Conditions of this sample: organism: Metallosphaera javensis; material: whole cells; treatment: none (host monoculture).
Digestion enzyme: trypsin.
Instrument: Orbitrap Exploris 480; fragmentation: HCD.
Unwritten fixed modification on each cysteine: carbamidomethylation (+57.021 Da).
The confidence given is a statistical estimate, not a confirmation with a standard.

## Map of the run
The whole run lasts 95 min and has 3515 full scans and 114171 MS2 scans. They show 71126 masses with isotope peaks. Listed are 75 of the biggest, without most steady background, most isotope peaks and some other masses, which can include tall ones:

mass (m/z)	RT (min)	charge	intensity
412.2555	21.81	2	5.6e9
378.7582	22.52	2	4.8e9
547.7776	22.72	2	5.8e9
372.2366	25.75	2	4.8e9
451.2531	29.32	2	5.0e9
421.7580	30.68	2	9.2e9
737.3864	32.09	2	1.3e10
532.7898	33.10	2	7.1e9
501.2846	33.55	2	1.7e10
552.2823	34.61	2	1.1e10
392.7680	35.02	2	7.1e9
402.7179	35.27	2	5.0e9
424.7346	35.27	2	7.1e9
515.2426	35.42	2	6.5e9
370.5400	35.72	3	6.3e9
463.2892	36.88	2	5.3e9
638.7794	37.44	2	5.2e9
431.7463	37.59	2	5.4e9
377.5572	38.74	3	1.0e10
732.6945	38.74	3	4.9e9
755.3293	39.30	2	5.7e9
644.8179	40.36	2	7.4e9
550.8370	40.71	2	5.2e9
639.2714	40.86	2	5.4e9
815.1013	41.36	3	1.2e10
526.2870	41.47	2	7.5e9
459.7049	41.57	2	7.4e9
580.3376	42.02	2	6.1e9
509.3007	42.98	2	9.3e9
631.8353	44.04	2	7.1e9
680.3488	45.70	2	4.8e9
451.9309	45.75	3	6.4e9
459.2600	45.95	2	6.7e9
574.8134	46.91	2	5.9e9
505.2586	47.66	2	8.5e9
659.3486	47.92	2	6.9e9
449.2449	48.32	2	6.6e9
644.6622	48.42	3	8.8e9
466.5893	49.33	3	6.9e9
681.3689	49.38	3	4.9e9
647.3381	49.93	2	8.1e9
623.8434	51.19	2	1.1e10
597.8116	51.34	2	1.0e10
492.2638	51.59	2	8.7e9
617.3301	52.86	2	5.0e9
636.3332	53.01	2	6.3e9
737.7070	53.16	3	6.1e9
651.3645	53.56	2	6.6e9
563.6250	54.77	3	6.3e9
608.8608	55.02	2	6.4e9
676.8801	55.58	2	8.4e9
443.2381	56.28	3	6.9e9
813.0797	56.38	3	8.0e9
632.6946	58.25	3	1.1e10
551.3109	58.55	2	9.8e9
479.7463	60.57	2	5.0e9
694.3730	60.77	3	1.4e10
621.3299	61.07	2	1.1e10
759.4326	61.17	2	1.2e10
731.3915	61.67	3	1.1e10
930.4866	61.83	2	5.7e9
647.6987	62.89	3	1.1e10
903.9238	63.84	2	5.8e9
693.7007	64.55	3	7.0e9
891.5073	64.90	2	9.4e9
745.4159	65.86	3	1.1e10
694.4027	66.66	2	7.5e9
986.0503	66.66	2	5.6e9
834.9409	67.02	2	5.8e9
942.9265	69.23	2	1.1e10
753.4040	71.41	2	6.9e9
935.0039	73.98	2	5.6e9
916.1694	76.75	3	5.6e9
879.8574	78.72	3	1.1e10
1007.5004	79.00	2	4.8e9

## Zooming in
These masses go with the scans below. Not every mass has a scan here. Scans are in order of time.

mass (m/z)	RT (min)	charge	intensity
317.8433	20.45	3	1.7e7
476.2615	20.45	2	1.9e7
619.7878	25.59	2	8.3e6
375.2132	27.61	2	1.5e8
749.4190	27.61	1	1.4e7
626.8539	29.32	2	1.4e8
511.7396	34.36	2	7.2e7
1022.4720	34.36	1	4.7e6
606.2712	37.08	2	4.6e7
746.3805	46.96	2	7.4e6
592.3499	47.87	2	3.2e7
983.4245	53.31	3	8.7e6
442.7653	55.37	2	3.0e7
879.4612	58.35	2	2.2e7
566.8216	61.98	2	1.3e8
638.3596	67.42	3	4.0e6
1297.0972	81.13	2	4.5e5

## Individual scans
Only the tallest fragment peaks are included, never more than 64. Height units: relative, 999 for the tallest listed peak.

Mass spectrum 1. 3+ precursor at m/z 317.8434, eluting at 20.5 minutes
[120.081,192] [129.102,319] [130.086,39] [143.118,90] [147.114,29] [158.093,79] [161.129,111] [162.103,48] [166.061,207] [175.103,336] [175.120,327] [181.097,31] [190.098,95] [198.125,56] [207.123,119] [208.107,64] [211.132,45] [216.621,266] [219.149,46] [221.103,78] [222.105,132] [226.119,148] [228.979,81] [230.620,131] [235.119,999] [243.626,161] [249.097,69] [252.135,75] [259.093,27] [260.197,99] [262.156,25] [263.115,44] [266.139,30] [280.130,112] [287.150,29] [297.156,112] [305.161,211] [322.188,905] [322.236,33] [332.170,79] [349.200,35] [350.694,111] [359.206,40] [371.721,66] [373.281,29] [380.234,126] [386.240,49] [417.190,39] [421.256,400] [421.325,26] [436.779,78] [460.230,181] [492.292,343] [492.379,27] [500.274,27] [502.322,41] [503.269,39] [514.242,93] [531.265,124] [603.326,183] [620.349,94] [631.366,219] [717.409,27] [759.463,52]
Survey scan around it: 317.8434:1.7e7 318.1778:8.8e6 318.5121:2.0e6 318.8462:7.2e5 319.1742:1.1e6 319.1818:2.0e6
Interpretation: PHPQAVFR
ID confidence: very strong
Marked peaks:
120.081 → Imm-F
158.093 → y1-NH3
175.120 → y1
198.125 → int. PQ-CO
207.123 → a2
211.132 → y3++
222.105 → b4-NH3++
226.119 → int. PQ
230.620 → b4++
235.119 → b2
266.139 → b5++
297.156 → int. PQA
305.161 → y2-NH3
322.188 → y2
332.170 → b3
350.694 → y6-NH3++
359.206 → y6++
421.256 → y3
460.230 → b4
492.292 → y4
503.269 → a5
514.242 → b5-NH3
531.265 → b5
603.326 → y5-NH3
620.349 → y5
717.409 → y6

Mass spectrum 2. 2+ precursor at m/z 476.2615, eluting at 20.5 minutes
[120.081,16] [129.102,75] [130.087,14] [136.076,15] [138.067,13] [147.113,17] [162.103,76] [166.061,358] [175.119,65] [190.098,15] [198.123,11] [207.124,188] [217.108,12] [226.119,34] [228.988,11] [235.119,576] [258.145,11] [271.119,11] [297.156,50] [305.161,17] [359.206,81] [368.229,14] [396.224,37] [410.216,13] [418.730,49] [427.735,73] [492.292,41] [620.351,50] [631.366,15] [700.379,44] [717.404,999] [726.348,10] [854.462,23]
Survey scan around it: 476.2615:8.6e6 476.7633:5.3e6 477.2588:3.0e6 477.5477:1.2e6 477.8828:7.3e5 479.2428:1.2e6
Same neutral mass as scan 1, in a different charge state and at about the same time. Recurring here: scan 1's b2, y1, y4, y5, y6 and y6++.
Interpretation: PHPQAVFR
ID confidence: very strong
Marked peaks:
120.081 → Imm-F
175.119 → y1
198.123 → int. PQ-CO
207.124 → a2
217.108 → b2-H2O
226.119 → int. PQ
235.119 → b2
297.156 → int. PQA
305.161 → y2-NH3
359.206 → y6++
396.224 → int. PQAV
427.735 → y7++
492.292 → y4
620.351 → y5
700.379 → y6-NH3
717.404 → y6
854.462 → y7

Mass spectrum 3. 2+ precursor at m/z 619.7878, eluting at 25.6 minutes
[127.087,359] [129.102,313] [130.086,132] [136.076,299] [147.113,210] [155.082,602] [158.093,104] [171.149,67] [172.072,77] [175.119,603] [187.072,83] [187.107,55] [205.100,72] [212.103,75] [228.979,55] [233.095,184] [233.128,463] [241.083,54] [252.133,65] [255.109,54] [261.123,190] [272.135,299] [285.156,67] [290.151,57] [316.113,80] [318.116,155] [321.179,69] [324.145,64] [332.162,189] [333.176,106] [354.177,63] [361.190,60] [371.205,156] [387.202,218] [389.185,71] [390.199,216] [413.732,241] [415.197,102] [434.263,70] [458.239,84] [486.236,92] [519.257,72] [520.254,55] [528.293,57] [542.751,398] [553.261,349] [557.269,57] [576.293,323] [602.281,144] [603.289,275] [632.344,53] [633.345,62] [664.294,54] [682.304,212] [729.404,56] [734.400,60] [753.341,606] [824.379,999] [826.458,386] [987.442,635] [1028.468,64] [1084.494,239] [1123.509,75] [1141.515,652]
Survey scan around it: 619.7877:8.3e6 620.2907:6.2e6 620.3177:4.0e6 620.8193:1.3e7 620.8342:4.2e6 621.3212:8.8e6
Interpretation: PGPYAAEYGGEK
ID confidence: very strong
Marked peaks:
127.087 → a2
129.102 → y1-H2O
130.086 → y1-NH3
136.076 → Imm-Y
147.113 → y1
155.082 → b2
187.072 → int. GE
233.128 → int. PY-CO
252.133 → b3
261.123 → int. PY
332.162 → int. PYA
333.176 → y3
387.202 → a4
389.185 → int. GPYA
390.199 → y4
415.197 → b4
458.239 → a5
486.236 → b5
542.751 → y10++
553.261 → y5
557.269 → b6
664.294 → y6-H2O
682.304 → y6
753.341 → y7
824.379 → y8
987.442 → y9
1084.494 → y10
1123.509 → y11-H2O
1141.515 → y11

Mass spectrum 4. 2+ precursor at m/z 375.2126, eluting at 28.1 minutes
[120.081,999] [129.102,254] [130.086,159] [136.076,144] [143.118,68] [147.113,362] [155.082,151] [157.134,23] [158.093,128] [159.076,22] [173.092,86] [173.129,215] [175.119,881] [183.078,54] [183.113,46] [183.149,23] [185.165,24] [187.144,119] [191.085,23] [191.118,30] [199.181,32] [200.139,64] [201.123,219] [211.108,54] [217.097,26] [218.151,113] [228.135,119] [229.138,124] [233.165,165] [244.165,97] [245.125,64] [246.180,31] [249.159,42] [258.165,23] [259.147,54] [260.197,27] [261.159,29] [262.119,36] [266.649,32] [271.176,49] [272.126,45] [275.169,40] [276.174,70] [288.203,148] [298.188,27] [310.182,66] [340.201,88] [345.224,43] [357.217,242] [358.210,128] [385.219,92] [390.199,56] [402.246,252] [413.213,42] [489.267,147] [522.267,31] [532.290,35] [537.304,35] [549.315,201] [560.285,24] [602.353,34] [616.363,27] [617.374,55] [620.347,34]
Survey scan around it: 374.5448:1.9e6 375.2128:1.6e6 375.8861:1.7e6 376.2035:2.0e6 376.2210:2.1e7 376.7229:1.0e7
Interpretation: FIVGDAK
ID confidence: strong
Marked peaks:
120.081 → Imm-F
129.102 → y1-H2O
130.086 → y1-NH3
147.113 → y1
200.139 → y2-H2O
201.123 → y2-NH3
218.151 → y2
233.165 → a2
261.159 → b2
272.126 → int. VGD
390.199 → y4
489.267 → y5
602.353 → y6

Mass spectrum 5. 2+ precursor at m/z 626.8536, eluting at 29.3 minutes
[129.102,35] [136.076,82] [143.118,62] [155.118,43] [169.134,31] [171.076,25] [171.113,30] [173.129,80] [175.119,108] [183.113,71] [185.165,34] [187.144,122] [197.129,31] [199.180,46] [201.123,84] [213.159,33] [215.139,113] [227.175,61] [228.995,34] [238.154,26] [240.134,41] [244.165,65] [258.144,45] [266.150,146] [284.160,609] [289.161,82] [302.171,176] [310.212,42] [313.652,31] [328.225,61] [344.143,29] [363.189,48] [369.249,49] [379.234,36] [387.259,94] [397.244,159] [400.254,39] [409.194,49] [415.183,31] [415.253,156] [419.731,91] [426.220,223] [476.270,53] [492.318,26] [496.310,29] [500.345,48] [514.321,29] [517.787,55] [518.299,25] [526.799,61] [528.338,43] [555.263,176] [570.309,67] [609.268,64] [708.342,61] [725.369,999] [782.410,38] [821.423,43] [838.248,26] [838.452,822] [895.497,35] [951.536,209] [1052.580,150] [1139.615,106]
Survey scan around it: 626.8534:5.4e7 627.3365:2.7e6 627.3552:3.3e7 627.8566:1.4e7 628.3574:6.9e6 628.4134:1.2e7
Interpretation: GLSVLHVNSTPK as its M+1 isotope
ID confidence: very weak
Marked peaks:
129.102 → y1-H2O
143.118 → a2
171.113 → b2
240.134 → b3-H2O
244.165 → y2
258.144 → b3
782.410 → y7
895.497 → y8

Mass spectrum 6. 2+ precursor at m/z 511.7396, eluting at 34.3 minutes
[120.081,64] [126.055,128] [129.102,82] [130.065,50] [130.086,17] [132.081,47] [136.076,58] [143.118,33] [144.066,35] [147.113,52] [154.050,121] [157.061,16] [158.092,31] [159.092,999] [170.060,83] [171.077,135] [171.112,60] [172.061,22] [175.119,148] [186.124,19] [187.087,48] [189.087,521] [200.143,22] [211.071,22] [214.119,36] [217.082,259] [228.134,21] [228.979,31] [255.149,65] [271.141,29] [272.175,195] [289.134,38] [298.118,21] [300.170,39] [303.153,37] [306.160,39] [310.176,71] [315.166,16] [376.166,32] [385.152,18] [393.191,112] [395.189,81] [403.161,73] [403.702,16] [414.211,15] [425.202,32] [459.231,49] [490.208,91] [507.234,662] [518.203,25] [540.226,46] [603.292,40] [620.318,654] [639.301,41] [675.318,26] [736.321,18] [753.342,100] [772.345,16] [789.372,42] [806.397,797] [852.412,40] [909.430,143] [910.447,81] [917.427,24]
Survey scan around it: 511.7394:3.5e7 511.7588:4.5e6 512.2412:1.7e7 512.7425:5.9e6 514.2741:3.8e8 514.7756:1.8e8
Interpretation: SEWINSMR
ID confidence: very strong
Marked peaks:
158.092 → y1-NH3
159.092 → Imm-W
175.119 → y1
189.087 → a2
217.082 → b2
228.134 → int. IN
272.175 → int. WI-CO
289.134 → y2-NH3
300.170 → int. WI
306.160 → y2
315.166 → int. INS
376.166 → y3-NH3
385.152 → b3-H2O
393.191 → y3
395.189 → y6-NH3++
403.161 → b3
403.702 → y6++
414.211 → int. WIN
490.208 → y4-NH3
507.234 → y4
603.292 → y5-NH3
620.318 → y5
789.372 → y6-NH3
806.397 → y6
917.427 → y7-H2O
Probably co-isolated: IGVNVDDYK, 2+, precursor 511.76. Ions: y1 147.113, b2 171.112, y2 310.176, y3 425.202, y4 540.226, y5 639.301, y6 753.342, y7 852.412, y8 909.430

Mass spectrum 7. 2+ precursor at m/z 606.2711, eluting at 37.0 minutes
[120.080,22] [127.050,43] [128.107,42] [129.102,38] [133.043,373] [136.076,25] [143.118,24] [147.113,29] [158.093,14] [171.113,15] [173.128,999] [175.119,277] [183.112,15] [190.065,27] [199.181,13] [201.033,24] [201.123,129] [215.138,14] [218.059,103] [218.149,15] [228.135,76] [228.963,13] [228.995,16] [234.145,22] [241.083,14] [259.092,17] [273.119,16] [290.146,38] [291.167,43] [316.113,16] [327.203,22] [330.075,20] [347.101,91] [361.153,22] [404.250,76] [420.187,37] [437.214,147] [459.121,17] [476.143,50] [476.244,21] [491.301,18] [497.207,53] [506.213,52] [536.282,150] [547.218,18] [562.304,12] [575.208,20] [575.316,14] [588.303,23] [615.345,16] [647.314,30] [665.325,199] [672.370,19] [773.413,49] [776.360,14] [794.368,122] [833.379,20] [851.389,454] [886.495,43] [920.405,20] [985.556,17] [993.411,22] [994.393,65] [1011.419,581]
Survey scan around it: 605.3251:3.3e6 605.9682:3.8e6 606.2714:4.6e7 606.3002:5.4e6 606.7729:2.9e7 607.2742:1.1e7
Interpretation: SICGEEVFDR
ID confidence: very strong
Marked peaks:
120.080 → Imm-F
133.043 → Imm-C(cam)
158.093 → y1-NH3
173.128 → a2
175.119 → y1
183.112 → b2-H2O
190.065 → int. CG-CO
201.123 → b2
218.059 → int. CG
241.083 → int. EE-H2O
259.092 → int. EE
273.119 → y2-NH3
290.146 → y2
316.113 → int. GEE
347.101 → int. CGE
361.153 → b3
420.187 → y3-NH3
437.214 → y3
476.143 → int. CGEE
497.207 → y8-H2O++
506.213 → y8++
536.282 → y4
547.218 → b5
647.314 → y5-H2O
665.325 → y5
776.360 → y6-H2O
794.368 → y6
833.379 → y7-H2O
851.389 → y7
993.411 → y8-H2O
994.393 → y8-NH3
1011.419 → y8

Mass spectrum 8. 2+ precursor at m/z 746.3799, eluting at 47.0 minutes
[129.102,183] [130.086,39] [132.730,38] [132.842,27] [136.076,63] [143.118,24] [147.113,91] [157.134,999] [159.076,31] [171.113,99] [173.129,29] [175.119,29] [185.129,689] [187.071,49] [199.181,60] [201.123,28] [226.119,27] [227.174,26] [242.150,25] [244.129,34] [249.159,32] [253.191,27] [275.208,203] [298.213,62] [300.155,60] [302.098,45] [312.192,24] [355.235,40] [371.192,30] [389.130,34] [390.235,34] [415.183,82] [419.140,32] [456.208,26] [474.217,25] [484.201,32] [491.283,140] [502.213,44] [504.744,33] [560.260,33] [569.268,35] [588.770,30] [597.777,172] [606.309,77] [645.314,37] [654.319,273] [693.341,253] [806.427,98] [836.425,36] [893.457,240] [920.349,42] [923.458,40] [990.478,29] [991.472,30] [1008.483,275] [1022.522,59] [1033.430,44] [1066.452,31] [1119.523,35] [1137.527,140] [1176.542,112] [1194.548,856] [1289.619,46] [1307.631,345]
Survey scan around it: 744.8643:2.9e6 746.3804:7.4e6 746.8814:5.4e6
Interpretation: AIIGEDSLSDTDKK
ID confidence: very strong
Marked peaks:
129.102 → y1-H2O
130.086 → y1-NH3
143.118 → int. IG-CO
147.113 → y1
157.134 → a2
159.076 → int. GE-CO
171.113 → int. IG
173.129 → int. SL-CO
185.129 → b2
187.071 → int. GE
199.181 → int. II-CO
201.123 → int. SL
227.174 → int. II
244.129 → int. DK
275.208 → y2
298.213 → b3
300.155 → int. IGE
302.098 → int. GED
355.235 → b4
389.130 → int. GEDS
390.235 → y3
415.183 → int. IGED
419.140 → int. SDTD
491.283 → y4
504.744 → y9++
560.260 → y10-H2O++
569.268 → y10++
588.770 → y11-H2O++
597.777 → y11++
606.309 → y5
645.314 → y12-H2O++
654.319 → y12++
693.341 → y6
806.427 → y7
893.457 → y8
990.478 → y9-H2O
1008.483 → y9
1119.523 → y10-H2O
1137.527 → y10
1176.542 → y11-H2O
1194.548 → y11
1289.619 → y12-H2O
1307.631 → y12

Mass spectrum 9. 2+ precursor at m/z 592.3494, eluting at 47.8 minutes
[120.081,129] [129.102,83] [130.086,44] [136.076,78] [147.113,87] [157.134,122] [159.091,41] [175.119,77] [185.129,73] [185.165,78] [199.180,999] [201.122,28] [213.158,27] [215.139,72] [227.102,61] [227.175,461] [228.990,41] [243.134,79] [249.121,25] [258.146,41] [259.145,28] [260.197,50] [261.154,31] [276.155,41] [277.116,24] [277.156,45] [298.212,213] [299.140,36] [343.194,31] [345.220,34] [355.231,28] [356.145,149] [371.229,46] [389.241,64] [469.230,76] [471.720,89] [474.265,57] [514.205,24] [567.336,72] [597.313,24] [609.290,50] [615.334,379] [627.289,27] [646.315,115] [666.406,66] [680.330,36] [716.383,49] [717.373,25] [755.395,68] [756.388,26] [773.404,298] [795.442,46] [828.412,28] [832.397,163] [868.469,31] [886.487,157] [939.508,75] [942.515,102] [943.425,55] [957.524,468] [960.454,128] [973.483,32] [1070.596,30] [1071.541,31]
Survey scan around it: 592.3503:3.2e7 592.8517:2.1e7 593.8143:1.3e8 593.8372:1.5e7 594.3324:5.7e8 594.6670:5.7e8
Interpretation: IIALGTPEELK
ID confidence: very strong
Marked peaks:
129.102 → y1-H2O
130.086 → y1-NH3
147.113 → y1
157.134 → int. IA-CO
185.129 → int. IA
199.180 → a2
215.139 → int. EL-CO
227.102 → int. PE
227.175 → b2
243.134 → int. EL
260.197 → y2
298.212 → b3
355.231 → int. IALG
356.145 → int. PEE
371.229 → y3-H2O
389.241 → y3
469.230 → int. PEEL
615.334 → y5
716.383 → y6
755.395 → y7-H2O
773.404 → y7
868.469 → y8-H2O
886.487 → y8
939.508 → y9-H2O
957.524 → y9

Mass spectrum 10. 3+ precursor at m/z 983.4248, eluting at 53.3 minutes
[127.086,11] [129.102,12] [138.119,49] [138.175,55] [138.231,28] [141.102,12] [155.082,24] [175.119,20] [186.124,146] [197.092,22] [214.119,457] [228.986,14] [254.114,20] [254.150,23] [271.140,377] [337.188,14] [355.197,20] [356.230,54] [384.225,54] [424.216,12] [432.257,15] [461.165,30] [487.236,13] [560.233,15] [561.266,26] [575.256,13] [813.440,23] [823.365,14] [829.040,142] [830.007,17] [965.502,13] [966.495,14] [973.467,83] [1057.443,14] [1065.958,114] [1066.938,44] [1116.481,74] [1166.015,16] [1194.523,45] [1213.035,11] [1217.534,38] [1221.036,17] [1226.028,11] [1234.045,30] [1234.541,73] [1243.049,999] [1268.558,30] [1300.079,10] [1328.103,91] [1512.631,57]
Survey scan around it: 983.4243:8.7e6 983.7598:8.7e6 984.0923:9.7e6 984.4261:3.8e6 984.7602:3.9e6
Interpretation: unassigned

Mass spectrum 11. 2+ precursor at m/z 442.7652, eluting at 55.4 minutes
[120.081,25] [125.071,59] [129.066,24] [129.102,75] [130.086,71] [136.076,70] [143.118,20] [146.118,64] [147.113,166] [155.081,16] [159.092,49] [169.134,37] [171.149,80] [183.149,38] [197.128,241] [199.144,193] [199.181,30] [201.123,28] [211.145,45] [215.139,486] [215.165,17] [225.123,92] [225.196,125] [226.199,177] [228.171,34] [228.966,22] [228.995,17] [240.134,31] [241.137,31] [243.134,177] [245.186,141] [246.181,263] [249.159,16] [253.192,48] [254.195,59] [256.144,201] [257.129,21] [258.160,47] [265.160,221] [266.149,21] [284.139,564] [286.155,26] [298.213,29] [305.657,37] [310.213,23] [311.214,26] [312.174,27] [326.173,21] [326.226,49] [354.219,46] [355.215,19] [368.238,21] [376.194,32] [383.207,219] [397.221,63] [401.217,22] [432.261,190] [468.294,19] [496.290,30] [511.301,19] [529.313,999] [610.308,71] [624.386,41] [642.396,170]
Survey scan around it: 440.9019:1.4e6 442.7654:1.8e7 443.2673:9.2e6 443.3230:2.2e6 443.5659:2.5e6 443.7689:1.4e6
Interpretation: ELLPWVK
ID confidence: strong
Marked peaks:
129.102 → y1-H2O
130.086 → y1-NH3
147.113 → y1
159.092 → Imm-W
183.149 → int. LP-CO
211.145 → int. LP
215.139 → a2
225.123 → b2-H2O
228.171 → y2-H2O
243.134 → b2
246.181 → y2
256.144 → int. PW-CO
258.160 → int. WV-CO
265.160 → y4++
284.139 → int. PW
286.155 → int. WV
383.207 → int. PWV
397.221 → int. LPW
432.261 → y3
496.290 → int. LPWV
511.301 → y4-H2O
529.313 → y4
642.396 → y5

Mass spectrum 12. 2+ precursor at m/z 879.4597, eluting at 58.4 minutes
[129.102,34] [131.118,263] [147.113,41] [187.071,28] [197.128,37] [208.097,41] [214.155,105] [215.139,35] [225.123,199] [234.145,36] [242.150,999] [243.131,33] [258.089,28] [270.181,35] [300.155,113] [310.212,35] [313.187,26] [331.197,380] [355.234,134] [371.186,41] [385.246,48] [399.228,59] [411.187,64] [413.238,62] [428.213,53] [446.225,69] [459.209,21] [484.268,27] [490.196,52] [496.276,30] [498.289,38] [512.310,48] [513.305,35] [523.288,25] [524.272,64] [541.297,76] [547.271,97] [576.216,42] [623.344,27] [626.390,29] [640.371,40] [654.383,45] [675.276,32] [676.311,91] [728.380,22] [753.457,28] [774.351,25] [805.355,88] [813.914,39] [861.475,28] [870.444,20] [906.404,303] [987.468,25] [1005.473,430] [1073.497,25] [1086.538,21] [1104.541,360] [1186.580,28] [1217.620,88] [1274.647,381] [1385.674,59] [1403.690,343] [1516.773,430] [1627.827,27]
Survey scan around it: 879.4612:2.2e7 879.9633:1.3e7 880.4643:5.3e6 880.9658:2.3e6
Interpretation: IQIEGLVVTEETDPSK
ID confidence: very strong
Marked peaks:
129.102 → y1-H2O
147.113 → y1
187.071 → int. EG
214.155 → a2
225.123 → b2-NH3
234.145 → y2
242.150 → b2
270.181 → int. GLV
300.155 → int. IEG
313.187 → y3-H2O
331.197 → y3
355.234 → b3
413.238 → int. IEGL
428.213 → y4-H2O
446.225 → y4
459.209 → int. VTEE
513.305 → a5
523.288 → b5-H2O
524.272 → b5-NH3
541.297 → b5
547.271 → y5
626.390 → a6
654.383 → b6
676.311 → y6
753.457 → b7
805.355 → y7
813.914 → y15-H2O++
906.404 → y8
987.468 → y9-H2O
1005.473 → y9
1086.538 → y10-H2O
1104.541 → y10
1217.620 → y11
1274.647 → y12
1385.674 → y13-H2O
1403.690 → y13
1516.773 → y14

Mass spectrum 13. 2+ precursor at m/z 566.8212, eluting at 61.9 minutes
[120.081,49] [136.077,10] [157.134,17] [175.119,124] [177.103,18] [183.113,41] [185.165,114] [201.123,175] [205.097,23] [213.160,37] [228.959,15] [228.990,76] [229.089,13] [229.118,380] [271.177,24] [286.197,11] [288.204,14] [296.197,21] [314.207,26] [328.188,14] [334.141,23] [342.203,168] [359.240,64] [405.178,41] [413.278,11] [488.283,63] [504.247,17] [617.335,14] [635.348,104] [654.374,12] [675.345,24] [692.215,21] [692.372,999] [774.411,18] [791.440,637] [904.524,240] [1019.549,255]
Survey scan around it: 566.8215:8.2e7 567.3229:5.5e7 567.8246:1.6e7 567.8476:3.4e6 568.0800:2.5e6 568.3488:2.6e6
Interpretation: IDIVGFEAIR
ID confidence: very strong
Marked peaks:
120.081 → Imm-F
175.119 → y1
177.103 → int. GF-CO
185.165 → int. IV-CO
201.123 → a2
205.097 → int. GF
213.160 → int. IV
229.118 → b2
271.177 → y2-NH3
288.204 → y2
314.207 → a3
328.188 → int. DIV
334.141 → int. GFE
342.203 → b3
359.240 → y3
405.178 → int. GFEA
488.283 → y4
617.335 → y5-H2O
635.348 → y5
675.345 → y6-NH3
692.372 → y6
774.411 → b7
791.440 → y7
904.524 → y8
1019.549 → y9

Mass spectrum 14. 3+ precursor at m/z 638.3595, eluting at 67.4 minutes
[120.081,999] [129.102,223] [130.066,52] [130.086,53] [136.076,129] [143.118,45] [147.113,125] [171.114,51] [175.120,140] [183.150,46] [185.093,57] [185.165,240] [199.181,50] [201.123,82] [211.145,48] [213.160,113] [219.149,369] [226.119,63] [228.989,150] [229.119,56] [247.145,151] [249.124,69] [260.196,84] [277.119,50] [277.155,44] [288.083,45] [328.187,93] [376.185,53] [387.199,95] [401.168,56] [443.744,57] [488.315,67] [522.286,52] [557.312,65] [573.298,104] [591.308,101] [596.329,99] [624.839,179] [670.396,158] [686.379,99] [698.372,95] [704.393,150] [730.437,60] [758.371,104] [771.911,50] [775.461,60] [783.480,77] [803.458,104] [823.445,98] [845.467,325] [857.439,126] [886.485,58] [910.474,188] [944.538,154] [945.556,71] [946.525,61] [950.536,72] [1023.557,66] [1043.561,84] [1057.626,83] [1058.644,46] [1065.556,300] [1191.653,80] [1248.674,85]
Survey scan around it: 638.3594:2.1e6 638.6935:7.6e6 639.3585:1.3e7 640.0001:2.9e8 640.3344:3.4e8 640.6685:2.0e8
Interpretation: KPSIMLISPTDIELDIK
ID confidence: very strong
Marked peaks:
129.102 → y1-H2O
130.086 → y1-NH3
147.113 → y1
260.196 → y2
488.315 → y4
522.286 → y9++
557.312 → b5
670.396 → b6
730.437 → y6
783.480 → b7
845.467 → y7
950.536 → b9-NH3
1043.561 → y9

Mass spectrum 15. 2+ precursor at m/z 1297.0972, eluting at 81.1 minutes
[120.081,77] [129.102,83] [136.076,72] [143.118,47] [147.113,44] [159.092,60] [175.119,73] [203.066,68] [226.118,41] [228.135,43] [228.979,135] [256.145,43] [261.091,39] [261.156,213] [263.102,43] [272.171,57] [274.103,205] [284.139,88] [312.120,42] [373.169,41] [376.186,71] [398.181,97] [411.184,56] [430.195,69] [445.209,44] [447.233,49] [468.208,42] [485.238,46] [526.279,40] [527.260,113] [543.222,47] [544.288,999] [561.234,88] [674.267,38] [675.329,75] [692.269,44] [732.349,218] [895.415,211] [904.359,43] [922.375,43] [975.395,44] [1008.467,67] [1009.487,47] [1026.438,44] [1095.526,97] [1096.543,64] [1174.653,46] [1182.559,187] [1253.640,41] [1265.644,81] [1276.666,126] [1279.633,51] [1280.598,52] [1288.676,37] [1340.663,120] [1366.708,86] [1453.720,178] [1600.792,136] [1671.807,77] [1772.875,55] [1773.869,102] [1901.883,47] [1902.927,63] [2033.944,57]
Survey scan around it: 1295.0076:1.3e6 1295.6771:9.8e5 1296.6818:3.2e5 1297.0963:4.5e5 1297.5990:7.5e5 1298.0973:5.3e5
Interpretation: SDAVGMMETAFSALSSIYGMPWNK
ID confidence: very strong
Marked peaks:
120.081 → Imm-F
129.102 → y1-H2O
136.076 → Imm-Y
147.113 → y1
159.092 → Imm-W
203.066 → b2
228.135 → int. AVG
256.145 → int. PW-CO
261.091 → int. ME
261.156 → y2
274.103 → b3
284.139 → int. PW
373.169 → b4
398.181 → int. PWN
430.195 → b5
447.233 → y3
526.279 → y4-H2O
527.260 → y4-NH3
543.222 → b6-H2O
544.288 → y4
561.234 → b6
674.267 → b7-H2O
675.329 → y5
692.269 → b7
732.349 → y6
895.415 → y7
904.359 → b9-H2O
922.375 → b9
975.395 → b10-H2O
1008.467 → y18-NH3++
1095.526 → y9
1182.559 → y10
1453.720 → y13
1600.792 → y14
1671.807 → y15
1772.875 → y16
1773.869 → y16 13C
1901.883 → y17

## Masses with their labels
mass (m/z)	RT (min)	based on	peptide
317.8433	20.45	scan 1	PHPQAVFR
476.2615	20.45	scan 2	PHPQAVFR
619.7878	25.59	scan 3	PGPYAAEYGGEK
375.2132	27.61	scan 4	FIVGDAK
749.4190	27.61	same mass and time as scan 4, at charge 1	FIVGDAK
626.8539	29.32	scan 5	GLSVLHVNSTPK as its M+1 isotope (only a guess)
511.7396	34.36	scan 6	SEWINSMR
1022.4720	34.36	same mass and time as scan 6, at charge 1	SEWINSMR
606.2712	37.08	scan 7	SICGEEVFDR
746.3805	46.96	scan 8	AIIGEDSLSDTDKK
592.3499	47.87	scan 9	IIALGTPEELK
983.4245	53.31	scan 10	not assigned
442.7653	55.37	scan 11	ELLPWVK
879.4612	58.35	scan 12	IQIEGLVVTEETDPSK
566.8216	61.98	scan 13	IDIVGFEAIR
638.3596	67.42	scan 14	KPSIMLISPTDIELDIK
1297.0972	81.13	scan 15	SDAVGMMETAFSALSSIYGMPWNK